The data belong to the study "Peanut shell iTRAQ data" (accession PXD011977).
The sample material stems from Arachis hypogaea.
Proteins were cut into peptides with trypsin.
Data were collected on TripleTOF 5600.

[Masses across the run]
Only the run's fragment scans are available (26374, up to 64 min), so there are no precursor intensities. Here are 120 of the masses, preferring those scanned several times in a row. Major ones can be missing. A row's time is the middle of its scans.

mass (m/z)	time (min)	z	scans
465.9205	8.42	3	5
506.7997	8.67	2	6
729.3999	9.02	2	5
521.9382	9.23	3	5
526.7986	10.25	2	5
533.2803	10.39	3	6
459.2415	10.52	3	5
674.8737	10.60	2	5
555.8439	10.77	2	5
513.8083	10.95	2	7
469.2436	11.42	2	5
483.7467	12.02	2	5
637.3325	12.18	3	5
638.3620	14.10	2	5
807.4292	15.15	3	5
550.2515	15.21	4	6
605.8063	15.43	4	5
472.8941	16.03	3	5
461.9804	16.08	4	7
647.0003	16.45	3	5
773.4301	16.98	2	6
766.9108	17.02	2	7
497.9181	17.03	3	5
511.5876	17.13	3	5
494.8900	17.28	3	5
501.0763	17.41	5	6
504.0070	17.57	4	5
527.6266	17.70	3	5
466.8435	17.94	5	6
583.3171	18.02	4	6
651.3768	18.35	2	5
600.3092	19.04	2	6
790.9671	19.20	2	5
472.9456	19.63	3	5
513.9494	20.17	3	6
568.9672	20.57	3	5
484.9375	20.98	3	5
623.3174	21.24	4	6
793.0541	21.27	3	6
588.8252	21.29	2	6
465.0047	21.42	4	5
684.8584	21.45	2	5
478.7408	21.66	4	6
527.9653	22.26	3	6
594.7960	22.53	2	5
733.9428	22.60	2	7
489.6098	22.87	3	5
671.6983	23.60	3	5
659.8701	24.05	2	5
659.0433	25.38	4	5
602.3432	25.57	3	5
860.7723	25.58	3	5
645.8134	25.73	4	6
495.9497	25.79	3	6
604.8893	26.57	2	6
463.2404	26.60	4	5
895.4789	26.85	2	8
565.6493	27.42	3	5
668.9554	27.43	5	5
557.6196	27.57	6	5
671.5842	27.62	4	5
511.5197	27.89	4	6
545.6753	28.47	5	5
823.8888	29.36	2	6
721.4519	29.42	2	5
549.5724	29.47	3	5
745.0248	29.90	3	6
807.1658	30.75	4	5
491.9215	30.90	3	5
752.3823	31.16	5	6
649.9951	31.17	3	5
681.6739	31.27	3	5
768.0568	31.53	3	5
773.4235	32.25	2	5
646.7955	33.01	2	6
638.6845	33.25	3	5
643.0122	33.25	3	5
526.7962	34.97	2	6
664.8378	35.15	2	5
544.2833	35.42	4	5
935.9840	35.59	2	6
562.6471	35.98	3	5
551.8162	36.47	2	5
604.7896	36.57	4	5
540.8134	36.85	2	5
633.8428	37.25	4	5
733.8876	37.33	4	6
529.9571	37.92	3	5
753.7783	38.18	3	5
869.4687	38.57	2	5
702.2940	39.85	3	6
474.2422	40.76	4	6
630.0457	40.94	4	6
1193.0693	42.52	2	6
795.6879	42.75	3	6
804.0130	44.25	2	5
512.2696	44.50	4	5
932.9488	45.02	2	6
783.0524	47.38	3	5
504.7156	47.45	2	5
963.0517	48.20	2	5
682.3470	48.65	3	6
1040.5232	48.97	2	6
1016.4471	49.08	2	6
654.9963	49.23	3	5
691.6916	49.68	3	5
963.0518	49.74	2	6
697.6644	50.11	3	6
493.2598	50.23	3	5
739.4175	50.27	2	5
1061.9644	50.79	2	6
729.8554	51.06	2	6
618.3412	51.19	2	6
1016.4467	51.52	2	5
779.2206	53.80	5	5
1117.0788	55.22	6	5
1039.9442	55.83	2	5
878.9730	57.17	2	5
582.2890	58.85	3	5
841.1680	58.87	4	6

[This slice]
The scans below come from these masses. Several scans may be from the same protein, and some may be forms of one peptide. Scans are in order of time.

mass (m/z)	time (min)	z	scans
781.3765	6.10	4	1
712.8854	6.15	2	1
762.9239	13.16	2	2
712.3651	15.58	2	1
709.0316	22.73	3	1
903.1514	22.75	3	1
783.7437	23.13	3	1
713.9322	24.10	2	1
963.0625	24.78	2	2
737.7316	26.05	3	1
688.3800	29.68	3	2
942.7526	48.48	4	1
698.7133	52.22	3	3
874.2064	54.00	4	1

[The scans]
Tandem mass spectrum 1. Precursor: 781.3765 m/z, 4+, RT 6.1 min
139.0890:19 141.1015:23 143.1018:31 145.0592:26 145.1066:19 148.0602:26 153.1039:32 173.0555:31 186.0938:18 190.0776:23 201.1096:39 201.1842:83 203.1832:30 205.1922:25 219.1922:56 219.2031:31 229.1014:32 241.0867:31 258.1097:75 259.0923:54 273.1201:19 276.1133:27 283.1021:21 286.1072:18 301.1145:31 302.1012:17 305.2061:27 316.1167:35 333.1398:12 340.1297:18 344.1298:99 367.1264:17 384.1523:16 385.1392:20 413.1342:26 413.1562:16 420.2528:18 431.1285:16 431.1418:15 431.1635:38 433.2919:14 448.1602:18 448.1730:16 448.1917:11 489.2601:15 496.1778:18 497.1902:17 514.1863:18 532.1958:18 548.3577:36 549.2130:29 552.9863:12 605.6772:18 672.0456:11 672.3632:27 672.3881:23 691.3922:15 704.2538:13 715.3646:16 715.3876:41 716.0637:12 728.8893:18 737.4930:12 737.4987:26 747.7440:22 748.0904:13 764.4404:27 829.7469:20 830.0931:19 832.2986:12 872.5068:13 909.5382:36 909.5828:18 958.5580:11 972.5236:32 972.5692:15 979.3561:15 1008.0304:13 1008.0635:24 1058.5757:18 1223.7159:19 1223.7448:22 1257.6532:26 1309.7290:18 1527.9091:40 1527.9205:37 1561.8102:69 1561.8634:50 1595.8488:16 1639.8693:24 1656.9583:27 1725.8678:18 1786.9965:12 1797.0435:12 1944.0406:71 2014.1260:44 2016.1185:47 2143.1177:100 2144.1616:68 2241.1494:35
Best match: (itraq8)-K(itraq8)GDK(itraq8)ADESAEAEPMDSTN(deam)GQE, probability 98%
Protein: ERBB-3 BINDING PROTEIN 1 (Ahy_B04g071034, A0A444ZJQ9)
Assigned peaks: [(148.0602, "y1"), (258.1097, "y2-18"), (259.0923, "y2-17"), (301.1145, "internal N(deam)GQ"), (316.1167, "y3-17"), (333.1398, "y3"), (431.1418, "y4-17"), (448.1730, "y4"), (532.1958, "y5-17"), (549.2130, "y5"), (552.9863, "b7^3+"), (605.6772, "b9^3+"), (672.3881, "b11^3+"), (715.3876, "b12^3+"), (737.4987, "b1"), (747.7440, "b13^3+"), (872.5068, "b8^2+"), (979.3561, "y9"), (1008.0635, "b11^2+"), (1527.9205, "b6"), (1656.9583, "b7"), (1797.0435, "b9-18"), (2144.1616, "b12")]

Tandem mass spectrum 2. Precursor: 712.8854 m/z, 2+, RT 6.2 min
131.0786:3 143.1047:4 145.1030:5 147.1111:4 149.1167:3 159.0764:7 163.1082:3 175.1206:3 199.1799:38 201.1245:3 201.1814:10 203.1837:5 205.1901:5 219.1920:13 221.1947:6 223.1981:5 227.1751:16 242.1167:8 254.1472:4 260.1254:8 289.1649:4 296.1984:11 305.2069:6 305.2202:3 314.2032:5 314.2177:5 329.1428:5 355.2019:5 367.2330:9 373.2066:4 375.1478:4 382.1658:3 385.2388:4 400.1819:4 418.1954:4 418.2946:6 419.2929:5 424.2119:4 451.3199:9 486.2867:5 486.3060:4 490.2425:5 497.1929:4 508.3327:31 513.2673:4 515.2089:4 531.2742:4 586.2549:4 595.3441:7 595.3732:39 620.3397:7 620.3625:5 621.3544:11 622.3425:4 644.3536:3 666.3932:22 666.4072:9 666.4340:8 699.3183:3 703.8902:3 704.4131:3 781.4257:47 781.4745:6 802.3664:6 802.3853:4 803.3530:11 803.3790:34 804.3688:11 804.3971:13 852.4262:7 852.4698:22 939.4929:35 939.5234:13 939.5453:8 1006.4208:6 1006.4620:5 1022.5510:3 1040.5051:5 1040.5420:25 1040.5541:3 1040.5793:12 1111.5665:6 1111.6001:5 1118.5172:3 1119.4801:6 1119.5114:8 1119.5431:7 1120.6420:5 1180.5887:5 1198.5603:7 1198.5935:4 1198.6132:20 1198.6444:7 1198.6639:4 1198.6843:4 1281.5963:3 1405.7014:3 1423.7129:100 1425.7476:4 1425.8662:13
Best match: LISATSADASGK(itraq8), probability 99%
Protein: Lipoxygenase (Ahy_B09g095845, A0A444XH89)
Assigned peaks: [(199.1799, "a2"), (227.1751, "b2"), (296.1984, "b3-18"), (314.2032, "b3"), (367.2330, "b4-18"), (373.2066, "internal ISAT"), (375.1478, "internal TSAD"), (385.2388, "b4"), (451.3199, "y1"), (486.2867, "b5"), (508.3327, "y2"), (595.3732, "y3"), (644.3536, "b7"), (666.4072, "y4"), (703.8902, "parent-18^2+"), (781.4257, "y5"), (852.4698, "y6"), (939.4929, "y7"), (1022.5510, "y8-18"), (1040.5541, "y8"), (1111.6001, "y9"), (1180.5887, "y10-18"), (1198.6132, "y10")]

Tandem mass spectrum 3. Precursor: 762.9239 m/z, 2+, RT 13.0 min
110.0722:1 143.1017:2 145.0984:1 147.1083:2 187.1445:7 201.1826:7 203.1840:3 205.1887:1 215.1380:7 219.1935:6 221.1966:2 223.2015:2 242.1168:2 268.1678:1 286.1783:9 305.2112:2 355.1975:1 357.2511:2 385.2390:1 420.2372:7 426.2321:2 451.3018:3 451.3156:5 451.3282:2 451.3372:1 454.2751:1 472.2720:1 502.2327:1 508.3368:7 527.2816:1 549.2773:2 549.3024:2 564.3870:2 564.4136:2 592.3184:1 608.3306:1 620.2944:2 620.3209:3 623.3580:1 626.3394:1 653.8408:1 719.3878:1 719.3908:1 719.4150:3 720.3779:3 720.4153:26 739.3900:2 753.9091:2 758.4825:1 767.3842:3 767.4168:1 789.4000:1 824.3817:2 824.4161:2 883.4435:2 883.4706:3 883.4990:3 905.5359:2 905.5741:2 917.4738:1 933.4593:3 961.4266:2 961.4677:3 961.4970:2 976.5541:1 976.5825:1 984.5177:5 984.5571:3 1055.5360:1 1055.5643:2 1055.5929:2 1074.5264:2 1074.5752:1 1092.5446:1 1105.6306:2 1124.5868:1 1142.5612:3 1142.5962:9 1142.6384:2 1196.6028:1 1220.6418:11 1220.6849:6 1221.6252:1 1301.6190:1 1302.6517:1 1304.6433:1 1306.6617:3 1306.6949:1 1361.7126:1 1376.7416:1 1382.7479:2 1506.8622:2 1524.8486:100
Best match: (itraq8)-DEAFGHLK(itraq8), probability 90%
Protein: Lipoxygenase (Ahy_B09g095845, A0A444XH89)
Assigned peaks: [(110.0722, "imm(H)"), (305.2112, "whole tag"), (420.2372, "b1"), (451.3156, "y1"), (549.2773, "b2"), (592.3184, "a3"), (620.3209, "b3"), (739.3900, "a4"), (758.4825, "y4"), (767.3842, "b4"), (824.4161, "b5"), (905.5359, "y5"), (961.4677, "b6"), (976.5825, "y6"), (1105.6306, "y7"), (1524.8486, "parent")]

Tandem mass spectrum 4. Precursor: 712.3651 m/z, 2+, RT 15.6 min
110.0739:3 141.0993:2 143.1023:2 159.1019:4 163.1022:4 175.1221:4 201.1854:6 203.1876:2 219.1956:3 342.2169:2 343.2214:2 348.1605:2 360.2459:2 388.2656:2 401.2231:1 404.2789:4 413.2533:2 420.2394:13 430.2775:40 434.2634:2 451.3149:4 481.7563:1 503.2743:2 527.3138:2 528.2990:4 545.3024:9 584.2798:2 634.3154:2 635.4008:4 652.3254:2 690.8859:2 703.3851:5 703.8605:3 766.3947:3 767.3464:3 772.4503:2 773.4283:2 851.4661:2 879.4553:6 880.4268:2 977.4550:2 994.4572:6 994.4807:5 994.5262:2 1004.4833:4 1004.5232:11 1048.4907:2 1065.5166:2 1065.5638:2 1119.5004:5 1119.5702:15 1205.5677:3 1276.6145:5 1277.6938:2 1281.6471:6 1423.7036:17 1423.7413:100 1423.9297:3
Best match: (itraq8)-DTMNIN(deam)ALAR, probability 99%
Protein: Lipoxygenase (Ahy_B09g095845, A0A444XH89)
Assigned peaks: [(175.1221, "y1"), (342.2169, "y3-17"), (413.2533, "y4-17"), (420.2394, "b1"), (430.2775, "y4"), (503.2743, "b2-18"), (545.3024, "y5"), (634.3154, "b3-18"), (652.3254, "b3"), (703.8605, "parent-17^2+"), (879.4553, "b5"), (977.4550, "b6-17"), (994.4807, "b6"), (1004.5232, "y9"), (1048.4907, "b7-17"), (1065.5166, "b7")]

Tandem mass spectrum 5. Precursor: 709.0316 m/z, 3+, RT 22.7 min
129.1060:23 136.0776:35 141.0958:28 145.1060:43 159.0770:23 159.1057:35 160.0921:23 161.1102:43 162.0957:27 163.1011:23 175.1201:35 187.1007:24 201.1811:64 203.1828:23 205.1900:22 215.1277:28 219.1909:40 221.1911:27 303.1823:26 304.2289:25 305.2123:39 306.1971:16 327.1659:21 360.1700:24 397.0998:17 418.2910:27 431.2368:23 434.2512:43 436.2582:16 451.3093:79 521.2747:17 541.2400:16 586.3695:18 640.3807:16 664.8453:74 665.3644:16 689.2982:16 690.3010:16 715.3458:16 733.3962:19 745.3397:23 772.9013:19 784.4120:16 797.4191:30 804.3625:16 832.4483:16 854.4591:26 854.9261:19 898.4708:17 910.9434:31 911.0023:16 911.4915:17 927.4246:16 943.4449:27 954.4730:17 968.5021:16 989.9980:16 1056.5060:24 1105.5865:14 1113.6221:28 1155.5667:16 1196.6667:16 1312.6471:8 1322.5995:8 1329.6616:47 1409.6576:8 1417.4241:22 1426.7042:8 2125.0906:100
Best match: (itraq8)-LYTDGVVLRDEEQQR, probability 99%
Protein: Lipoxygenase (Ahy_A03g010180, A0A445DLT0)
Assigned peaks: [(136.0776, "imm(Y)"), (175.1201, "y1"), (303.1823, "y2"), (305.2123, "whole tag"), (418.2910, "b1"), (431.2368, "y3"), (664.8453, "y11^2+"), (772.9013, "y13^2+"), (797.4191, "b4"), (804.3625, "y6"), (854.4591, "b5"), (1056.5060, "y8-17"), (1155.5667, "y9-17"), (1426.7042, "y12-17")]

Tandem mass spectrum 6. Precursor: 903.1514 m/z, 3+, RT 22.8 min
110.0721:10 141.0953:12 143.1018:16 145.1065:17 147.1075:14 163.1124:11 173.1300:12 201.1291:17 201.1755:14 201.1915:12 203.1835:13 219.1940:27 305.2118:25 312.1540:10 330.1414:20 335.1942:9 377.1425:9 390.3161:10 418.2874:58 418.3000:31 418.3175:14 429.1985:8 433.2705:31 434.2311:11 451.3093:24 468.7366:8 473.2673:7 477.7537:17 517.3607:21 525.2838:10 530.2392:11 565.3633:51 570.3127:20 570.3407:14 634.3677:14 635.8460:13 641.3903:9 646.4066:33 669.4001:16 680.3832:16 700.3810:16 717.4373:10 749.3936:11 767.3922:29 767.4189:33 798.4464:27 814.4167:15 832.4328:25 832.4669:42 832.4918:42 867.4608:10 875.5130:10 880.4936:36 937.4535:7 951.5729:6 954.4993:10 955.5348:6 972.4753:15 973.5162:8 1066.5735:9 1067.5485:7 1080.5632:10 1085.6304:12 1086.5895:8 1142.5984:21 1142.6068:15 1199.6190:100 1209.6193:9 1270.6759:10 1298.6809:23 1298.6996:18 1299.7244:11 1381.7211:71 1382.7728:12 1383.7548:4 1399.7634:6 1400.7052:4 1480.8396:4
Best match: (itraq8)-QHVESSLGGVTVEEAISN(deam)NK(itraq8), probability 98%
Protein: Lipoxygenase (Ahy_B09g095845, A0A444XH89)
Assigned peaks: [(110.0721, "imm(H)"), (305.2118, "whole tag"), (429.1985, "internal VEEA"), (433.2705, "b1"), (434.2311, "b5-18^2+"), (451.3093, "y1"), (477.7537, "b6-18^2+"), (565.3633, "y2"), (570.3407, "b2"), (669.4001, "b3"), (680.3832, "y3"), (700.3810, "b11^2+"), (767.4189, "y4"), (798.4464, "b4"), (867.4608, "b5-18"), (880.4936, "y5"), (954.4993, "b6-18"), (1080.5632, "y7"), (1142.6068, "b8"), (1199.6190, "b9"), (1209.6193, "y8"), (1298.6996, "b10"), (1381.7211, "b11-18"), (1399.7634, "b11")]

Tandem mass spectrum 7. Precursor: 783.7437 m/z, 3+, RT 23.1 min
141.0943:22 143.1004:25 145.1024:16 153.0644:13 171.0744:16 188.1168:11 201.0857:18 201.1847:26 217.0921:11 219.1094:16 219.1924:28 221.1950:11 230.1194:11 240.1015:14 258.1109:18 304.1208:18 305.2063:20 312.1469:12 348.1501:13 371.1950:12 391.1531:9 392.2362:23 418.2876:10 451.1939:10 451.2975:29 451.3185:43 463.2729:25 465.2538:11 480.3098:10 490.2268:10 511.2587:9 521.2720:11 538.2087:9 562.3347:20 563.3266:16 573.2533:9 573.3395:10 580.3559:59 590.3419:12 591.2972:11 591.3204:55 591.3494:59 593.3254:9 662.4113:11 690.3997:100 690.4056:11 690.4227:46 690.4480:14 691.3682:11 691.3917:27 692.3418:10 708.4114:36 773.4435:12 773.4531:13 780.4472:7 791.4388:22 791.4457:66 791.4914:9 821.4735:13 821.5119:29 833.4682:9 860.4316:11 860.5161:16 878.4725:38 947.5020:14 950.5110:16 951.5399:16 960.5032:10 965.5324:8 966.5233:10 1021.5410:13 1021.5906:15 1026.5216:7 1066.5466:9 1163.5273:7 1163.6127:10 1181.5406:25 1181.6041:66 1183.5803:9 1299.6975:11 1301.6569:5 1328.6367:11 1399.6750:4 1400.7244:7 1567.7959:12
Best match: (itraq8)-SAQVTSSTDFAELQEK(itraq8), probability 99%
Protein: ATP citrate synthase (Ahy_A05g025243, A0A445D8E6)
Assigned peaks: [(451.3185, "y1"), (463.2729, "b2"), (563.3266, "y2-17"), (573.3395, "b3-18"), (580.3559, "y2"), (591.3494, "b3"), (662.4113, "a4"), (690.4056, "b4"), (691.3917, "y3-17"), (708.4114, "y3"), (773.4435, "b5-18"), (791.4457, "b5"), (821.5119, "y4"), (878.4725, "b6"), (947.5020, "b7-18"), (965.5324, "b7"), (1021.5906, "y6"), (1181.6041, "b9"), (1399.6750, "b11")]

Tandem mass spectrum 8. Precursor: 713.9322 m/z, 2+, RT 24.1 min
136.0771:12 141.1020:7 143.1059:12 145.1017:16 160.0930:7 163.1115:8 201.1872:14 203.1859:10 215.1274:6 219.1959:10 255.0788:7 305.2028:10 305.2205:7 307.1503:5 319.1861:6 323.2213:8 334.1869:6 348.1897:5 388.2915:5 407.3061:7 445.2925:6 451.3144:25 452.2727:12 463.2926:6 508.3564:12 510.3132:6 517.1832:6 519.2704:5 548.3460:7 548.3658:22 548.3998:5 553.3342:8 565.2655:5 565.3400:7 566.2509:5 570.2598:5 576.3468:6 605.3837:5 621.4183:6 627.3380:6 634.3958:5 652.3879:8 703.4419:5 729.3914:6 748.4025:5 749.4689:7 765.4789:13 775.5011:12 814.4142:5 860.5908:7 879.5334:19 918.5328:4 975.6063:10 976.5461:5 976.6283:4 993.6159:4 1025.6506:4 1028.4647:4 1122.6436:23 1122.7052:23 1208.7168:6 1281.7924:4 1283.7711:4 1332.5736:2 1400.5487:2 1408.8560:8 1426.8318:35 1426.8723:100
Best match: (itraq8)-FTVLNPK(itraq8), probability 95%
Protein: ATP citrate synthase (Ahy_A05g025243, A0A445D8E6)
Assigned peaks: [(451.3144, "y1"), (452.2727, "b1"), (548.3658, "y2"), (553.3342, "b2"), (634.3958, "b3-18"), (652.3879, "b3"), (765.4789, "b4"), (775.5011, "y4"), (879.5334, "b5"), (975.6063, "y6"), (1426.8723, "parent")]

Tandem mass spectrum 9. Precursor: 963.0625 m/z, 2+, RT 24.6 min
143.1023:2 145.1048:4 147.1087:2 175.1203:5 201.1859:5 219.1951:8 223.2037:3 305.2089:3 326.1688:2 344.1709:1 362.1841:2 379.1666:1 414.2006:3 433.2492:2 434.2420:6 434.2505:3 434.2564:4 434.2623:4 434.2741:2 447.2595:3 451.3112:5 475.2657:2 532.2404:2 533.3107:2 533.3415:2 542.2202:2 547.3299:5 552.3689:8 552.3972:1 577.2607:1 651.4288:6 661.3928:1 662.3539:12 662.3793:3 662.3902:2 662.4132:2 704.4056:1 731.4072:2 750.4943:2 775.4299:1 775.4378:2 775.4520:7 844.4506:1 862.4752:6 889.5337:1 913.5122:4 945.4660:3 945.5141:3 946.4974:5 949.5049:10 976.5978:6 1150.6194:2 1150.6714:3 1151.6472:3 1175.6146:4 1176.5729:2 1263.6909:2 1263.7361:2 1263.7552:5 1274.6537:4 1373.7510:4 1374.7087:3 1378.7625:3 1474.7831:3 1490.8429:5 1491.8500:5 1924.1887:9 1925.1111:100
Best match: (itraq8)-ELDLSSPEVVTK(itraq8), probability 99%
Protein: ERBB-3 BINDING PROTEIN 1 (Ahy_B04g071034, A0A444ZJQ9)
Assigned peaks: [(305.2089, "whole tag"), (326.1688, "internal PEV"), (434.2564, "b1"), (451.3112, "y1"), (547.3299, "b2"), (552.3689, "y2"), (651.4288, "y3"), (662.3539, "b3"), (750.4943, "y4"), (775.4520, "b4"), (844.4506, "b5-18"), (862.4752, "b5"), (949.5049, "b6"), (976.5978, "y6"), (1150.6714, "y8"), (1175.6146, "b8"), (1263.7552, "y9"), (1274.6537, "b9"), (1373.7510, "b10"), (1378.7625, "y10"), (1474.7831, "b11"), (1491.8500, "y11")]

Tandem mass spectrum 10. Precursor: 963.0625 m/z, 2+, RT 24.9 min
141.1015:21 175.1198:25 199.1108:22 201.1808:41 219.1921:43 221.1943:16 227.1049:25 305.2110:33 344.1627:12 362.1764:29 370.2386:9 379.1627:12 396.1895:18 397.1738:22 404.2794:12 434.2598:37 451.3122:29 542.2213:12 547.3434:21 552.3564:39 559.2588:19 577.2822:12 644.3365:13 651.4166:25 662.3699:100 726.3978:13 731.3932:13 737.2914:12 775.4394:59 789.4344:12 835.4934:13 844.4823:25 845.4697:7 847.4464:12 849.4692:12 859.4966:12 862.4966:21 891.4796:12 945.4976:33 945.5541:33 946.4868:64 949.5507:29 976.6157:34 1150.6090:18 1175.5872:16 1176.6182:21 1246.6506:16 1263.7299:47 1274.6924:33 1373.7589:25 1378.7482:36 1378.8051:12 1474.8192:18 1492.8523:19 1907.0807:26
The same precursor as scan 9 and at about the same time. The peaks in common include scan 9's b3, b4, b10, y1, y2, y6, y9 and y10.
Best match: (itraq8)-ELDLSSPEVVTK(itraq8), probability 99%
Protein: ERBB-3 BINDING PROTEIN 1 (Ahy_B04g071034, A0A444ZJQ9)
Assigned peaks: [(434.2598, "b1"), (451.3122, "y1"), (547.3434, "b2"), (552.3564, "y2"), (662.3699, "b3"), (775.4394, "b4"), (844.4823, "b5-18"), (862.4966, "b5"), (976.6157, "y6"), (1175.5872, "b8"), (1263.7299, "y9"), (1274.6924, "b9"), (1373.7589, "b10"), (1378.7482, "y10"), (1474.8192, "b11")]

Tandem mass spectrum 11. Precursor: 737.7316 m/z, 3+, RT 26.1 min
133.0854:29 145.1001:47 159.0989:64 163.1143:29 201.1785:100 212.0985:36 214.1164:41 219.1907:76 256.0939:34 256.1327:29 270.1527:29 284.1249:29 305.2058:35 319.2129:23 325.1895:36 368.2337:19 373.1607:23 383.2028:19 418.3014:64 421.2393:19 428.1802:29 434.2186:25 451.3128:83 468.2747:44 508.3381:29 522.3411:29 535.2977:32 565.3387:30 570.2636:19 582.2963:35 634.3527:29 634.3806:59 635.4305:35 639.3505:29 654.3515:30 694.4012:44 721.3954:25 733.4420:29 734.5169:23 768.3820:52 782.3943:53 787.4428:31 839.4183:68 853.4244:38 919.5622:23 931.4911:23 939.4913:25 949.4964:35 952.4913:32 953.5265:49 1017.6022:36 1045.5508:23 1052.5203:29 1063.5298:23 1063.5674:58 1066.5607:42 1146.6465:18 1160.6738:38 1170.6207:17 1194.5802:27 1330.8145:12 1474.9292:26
Best match: (itraq8)-ETVVESNMPGEVIAK(itraq8), probability 99%
Protein: Uncharacterized protein (Ahy_B04g071443, A0A444ZKQ4)
Assigned peaks: [(451.3128, "y1"), (522.3411, "y2"), (535.2977, "b2"), (634.3806, "b3"), (635.4305, "y3"), (733.4420, "b4"), (734.5169, "y4"), (931.4911, "b6-18"), (949.4964, "b6"), (1017.6022, "y7"), (1045.5508, "b7-18"), (1063.5674, "b7"), (1194.5802, "b8")]

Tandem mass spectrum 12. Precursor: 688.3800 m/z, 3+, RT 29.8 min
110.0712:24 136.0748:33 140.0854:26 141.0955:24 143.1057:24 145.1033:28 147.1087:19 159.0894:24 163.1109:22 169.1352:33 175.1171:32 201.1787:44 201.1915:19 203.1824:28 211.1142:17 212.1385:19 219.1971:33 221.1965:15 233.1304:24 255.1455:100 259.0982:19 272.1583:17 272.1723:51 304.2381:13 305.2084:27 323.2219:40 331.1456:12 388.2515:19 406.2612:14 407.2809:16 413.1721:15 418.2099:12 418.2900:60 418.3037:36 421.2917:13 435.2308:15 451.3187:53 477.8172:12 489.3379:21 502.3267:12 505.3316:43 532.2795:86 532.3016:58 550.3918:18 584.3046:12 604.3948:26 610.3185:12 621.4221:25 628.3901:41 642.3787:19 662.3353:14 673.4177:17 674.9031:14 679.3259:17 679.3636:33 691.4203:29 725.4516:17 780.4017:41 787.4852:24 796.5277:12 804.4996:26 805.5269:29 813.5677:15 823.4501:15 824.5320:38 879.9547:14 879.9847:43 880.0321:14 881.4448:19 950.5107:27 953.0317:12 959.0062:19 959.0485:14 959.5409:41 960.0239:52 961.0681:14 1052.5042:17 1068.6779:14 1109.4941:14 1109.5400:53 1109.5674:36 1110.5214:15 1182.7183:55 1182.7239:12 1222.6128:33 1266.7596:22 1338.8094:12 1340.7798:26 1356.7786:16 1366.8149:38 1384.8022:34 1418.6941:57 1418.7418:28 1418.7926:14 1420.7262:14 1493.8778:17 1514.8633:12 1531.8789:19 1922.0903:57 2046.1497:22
Best match: (itraq8)-LARPVLGGNTTFPYPR, probability 99%
Protein: Lipoxygenase (Ahy_B09g095845, A0A444XH89)
Assigned peaks: [(136.0748, "imm(Y)"), (175.1171, "y1"), (255.1455, "y2-17"), (272.1723, "y2"), (305.2084, "whole tag"), (323.2219, "b3^2+"), (418.2099, "y3-17"), (418.2900, "b1"), (435.2308, "y3"), (477.8172, "b6^2+"), (489.3379, "b2"), (532.2795, "y4"), (642.3787, "b10^2+"), (662.3353, "y5-17"), (679.3636, "y5"), (725.4516, "b4-17"), (780.4017, "y6"), (823.4501, "y15^2+"), (824.5320, "b5-17"), (881.4448, "y7"), (1052.5042, "y9"), (1068.6779, "b8"), (1109.5400, "y10"), (1182.7239, "b9"), (1222.6128, "y11"), (1266.7596, "b10-17"), (1366.8149, "b11-18"), (1384.8022, "b11"), (1418.7418, "y13"), (1514.8633, "b12-17"), (1531.8789, "b12")]

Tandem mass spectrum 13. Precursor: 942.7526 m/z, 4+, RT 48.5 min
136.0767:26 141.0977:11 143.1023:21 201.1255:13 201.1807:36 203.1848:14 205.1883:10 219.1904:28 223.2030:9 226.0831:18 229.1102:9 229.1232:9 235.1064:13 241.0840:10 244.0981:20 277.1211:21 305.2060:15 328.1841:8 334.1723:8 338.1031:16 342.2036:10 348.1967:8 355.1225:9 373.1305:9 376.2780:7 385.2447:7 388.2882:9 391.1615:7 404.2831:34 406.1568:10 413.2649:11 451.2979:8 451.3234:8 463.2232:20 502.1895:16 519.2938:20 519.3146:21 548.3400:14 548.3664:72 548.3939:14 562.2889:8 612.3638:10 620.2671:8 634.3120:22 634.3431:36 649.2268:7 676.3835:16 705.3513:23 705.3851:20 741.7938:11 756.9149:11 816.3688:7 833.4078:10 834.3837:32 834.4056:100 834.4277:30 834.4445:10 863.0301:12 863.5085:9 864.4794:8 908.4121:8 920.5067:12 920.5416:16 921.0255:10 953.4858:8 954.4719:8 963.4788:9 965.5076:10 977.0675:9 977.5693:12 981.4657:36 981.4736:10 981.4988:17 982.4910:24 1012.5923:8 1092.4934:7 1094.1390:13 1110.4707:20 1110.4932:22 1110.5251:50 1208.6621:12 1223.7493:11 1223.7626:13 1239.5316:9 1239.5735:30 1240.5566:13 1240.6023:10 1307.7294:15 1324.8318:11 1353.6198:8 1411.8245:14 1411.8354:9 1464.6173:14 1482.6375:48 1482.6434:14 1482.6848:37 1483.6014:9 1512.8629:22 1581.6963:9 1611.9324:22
Best match: (itraq8)-VDDAEFEENEVYAIDIVTSTGEGK(itraq8)PK(itraq8), probability 99%
Protein: ERBB-3 BINDING PROTEIN 1 (Ahy_B04g071034, A0A444ZJQ9)
Assigned peaks: [(136.0767, "imm(Y)"), (342.2036, "internal IDI"), (404.2831, "b1"), (451.3234, "y1"), (463.2232, "internal EVYA"), (519.3146, "b2"), (548.3664, "y2"), (634.3431, "b3"), (705.3851, "b4"), (834.4056, "b5"), (863.0301, "y11^2+"), (920.5416, "y12^2+"), (953.4858, "a6"), (963.4788, "b6-18"), (977.0675, "y13^2+"), (977.5693, "y13^2+ iso1"), (981.4736, "b6"), (1012.5923, "y14^2+"), (1092.4934, "b7-18"), (1094.1390, "y15^2+"), (1110.5251, "b7"), (1223.7626, "y6"), (1239.5735, "b8"), (1353.6198, "b9"), (1411.8354, "y8"), (1464.6173, "b10-18"), (1482.6434, "b10"), (1512.8629, "y9"), (1581.6963, "b11"), (1611.9324, "y10")]

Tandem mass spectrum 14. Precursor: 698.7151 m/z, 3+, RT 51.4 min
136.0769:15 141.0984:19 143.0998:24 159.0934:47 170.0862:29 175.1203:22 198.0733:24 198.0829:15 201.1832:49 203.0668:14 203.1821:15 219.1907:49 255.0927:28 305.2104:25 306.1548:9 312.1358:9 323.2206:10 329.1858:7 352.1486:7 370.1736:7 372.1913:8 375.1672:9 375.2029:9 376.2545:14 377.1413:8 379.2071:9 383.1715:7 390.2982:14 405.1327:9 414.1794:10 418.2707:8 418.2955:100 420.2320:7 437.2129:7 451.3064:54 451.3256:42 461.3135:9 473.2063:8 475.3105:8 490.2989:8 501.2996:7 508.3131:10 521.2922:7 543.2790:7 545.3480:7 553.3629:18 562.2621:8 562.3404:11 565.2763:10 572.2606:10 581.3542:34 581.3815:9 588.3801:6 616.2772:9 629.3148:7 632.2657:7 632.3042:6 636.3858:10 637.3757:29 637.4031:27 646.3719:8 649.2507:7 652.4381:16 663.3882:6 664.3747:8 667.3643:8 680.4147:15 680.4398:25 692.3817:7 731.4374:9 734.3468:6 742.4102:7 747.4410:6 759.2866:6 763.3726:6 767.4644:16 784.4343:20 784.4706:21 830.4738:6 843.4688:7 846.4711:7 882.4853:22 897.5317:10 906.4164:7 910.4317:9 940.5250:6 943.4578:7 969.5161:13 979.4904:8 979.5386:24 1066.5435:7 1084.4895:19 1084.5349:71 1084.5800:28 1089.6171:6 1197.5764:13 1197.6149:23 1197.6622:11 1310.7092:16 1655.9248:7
Best match: (itraq8)-IYVSDSDILFWK(itraq8), probability 99%
Protein: Beta-galactosidase (Ahy_B03g068786, A0A445AAT1)
Assigned peaks: [(136.0769, "imm(Y)"), (159.0934, "imm(W)"), (305.2104, "whole tag"), (390.2982, "a1"), (418.2955, "b1"), (451.3256, "y1"), (553.3629, "a2"), (581.3542, "b2"), (637.4031, "y2"), (652.4381, "a3"), (664.3747, "y8^2+"), (680.4398, "b3"), (767.4644, "b4"), (784.4706, "y3"), (882.4853, "b5"), (969.5161, "b6"), (1066.5435, "b7-18"), (1084.5349, "b7"), (1197.6149, "b8"), (1310.7092, "b9")]

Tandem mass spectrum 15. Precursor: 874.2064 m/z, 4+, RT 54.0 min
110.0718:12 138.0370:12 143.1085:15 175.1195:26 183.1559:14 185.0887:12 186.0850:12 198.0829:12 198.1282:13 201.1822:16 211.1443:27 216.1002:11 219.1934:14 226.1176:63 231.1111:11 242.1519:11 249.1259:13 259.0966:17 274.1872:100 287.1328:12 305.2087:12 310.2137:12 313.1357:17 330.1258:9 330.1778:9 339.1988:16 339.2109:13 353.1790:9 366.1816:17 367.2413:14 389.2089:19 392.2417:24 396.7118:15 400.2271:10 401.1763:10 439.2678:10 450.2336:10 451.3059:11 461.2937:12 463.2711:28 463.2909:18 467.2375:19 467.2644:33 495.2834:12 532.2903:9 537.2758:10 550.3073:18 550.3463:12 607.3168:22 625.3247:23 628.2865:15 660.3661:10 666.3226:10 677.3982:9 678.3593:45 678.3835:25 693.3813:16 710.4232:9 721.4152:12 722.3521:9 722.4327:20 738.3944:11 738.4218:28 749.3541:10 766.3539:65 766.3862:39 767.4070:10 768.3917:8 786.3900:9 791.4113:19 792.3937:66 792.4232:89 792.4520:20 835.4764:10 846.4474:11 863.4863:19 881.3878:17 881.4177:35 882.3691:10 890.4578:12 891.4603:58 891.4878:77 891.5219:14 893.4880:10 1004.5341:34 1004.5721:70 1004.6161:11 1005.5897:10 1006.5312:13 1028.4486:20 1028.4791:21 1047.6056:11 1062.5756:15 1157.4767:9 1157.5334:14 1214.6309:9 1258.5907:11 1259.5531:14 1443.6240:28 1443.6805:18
Best match: (itraq8)-SASQNVIPQLQSALPLVGQTEFN(deam)TFEDVR, probability 98%
Protein: Lipoxygenase (Ahy_B09g095845, A0A444XH89)
Assigned peaks: [(175.1195, "y1"), (274.1872, "y2"), (310.2137, "internal VIP"), (389.2089, "y3"), (392.2417, "b1"), (401.1763, "internal ASQN"), (463.2909, "b2"), (467.2644, "internal PQLQ"), (550.3073, "b3"), (660.3661, "b4-18"), (678.3835, "b4"), (749.3541, "y6-17"), (766.3862, "y6"), (792.4232, "b5"), (863.4863, "a6"), (881.3878, "y7"), (891.4878, "b6"), (1004.5721, "b7"), (1028.4791, "y8"), (1157.5334, "y9"), (1443.6240, "y12")]

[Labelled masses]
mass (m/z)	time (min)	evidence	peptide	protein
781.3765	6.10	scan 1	(itraq8)-K(itraq8)GDK(itraq8)ADESAEAEPMDSTN(deam)GQE	ERBB-3 BINDING PROTEIN 1 (A0A444ZJQ9)
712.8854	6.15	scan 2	LISATSADASGK(itraq8)	Lipoxygenase (A0A444XH89)
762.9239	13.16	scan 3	(itraq8)-DEAFGHLK(itraq8)	Lipoxygenase (A0A444XH89)
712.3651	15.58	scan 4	(itraq8)-DTMNIN(deam)ALAR	Lipoxygenase (A0A444XH89)
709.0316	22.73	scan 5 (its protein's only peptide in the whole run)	(itraq8)-LYTDGVVLRDEEQQR	Lipoxygenase (A0A445DLT0) (rests on one peptide)
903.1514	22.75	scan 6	(itraq8)-QHVESSLGGVTVEEAISN(deam)NK(itraq8)	Lipoxygenase (A0A444XH89)
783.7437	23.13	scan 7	(itraq8)-SAQVTSSTDFAELQEK(itraq8)	ATP citrate synthase (A0A445D8E6)
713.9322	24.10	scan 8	(itraq8)-FTVLNPK(itraq8)	ATP citrate synthase (A0A445D8E6)
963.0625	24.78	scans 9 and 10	(itraq8)-ELDLSSPEVVTK(itraq8)	ERBB-3 BINDING PROTEIN 1 (A0A444ZJQ9)
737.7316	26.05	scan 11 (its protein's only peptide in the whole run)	(itraq8)-ETVVESNMPGEVIAK(itraq8)	Uncharacterized protein (A0A444ZKQ4) (rests on one peptide)
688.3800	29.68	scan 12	(itraq8)-LARPVLGGNTTFPYPR	Lipoxygenase (A0A444XH89)
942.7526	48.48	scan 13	(itraq8)-VDDAEFEENEVYAIDIVTSTGEGK(itraq8)PK(itraq8)	ERBB-3 BINDING PROTEIN 1 (A0A444ZJQ9)
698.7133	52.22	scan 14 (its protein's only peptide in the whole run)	(itraq8)-IYVSDSDILFWK(itraq8)	Beta-galactosidase (A0A445AAT1) (rests on one peptide)
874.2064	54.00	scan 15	(itraq8)-SASQNVIPQLQSALPLVGQTEFN(deam)TFEDVR	Lipoxygenase (A0A444XH89)

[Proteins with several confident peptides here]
- Scans 1, 9, 10 and 13: 3 peptides of ERBB-3 BINDING PROTEIN 1 (Ahy_B04g071034, A0A444ZJQ9). These scans cover residues 10-21, 209-234 and 371-391 of its 391 residues.
- Scans 2, 3, 4, 6, 12 and 15: 6 peptides of Lipoxygenase (Ahy_B09g095845, A0A444XH89). These scans cover residues 72-83, 229-244, 271-278, 289-317, 413-432 and 562-571 of its 867 residues.
- Scans 7 and 8: 2 peptides of ATP citrate synthase (Ahy_A05g025243, A0A445D8E6). These scans cover residues 40-55 and 272-278 of its 432 residues.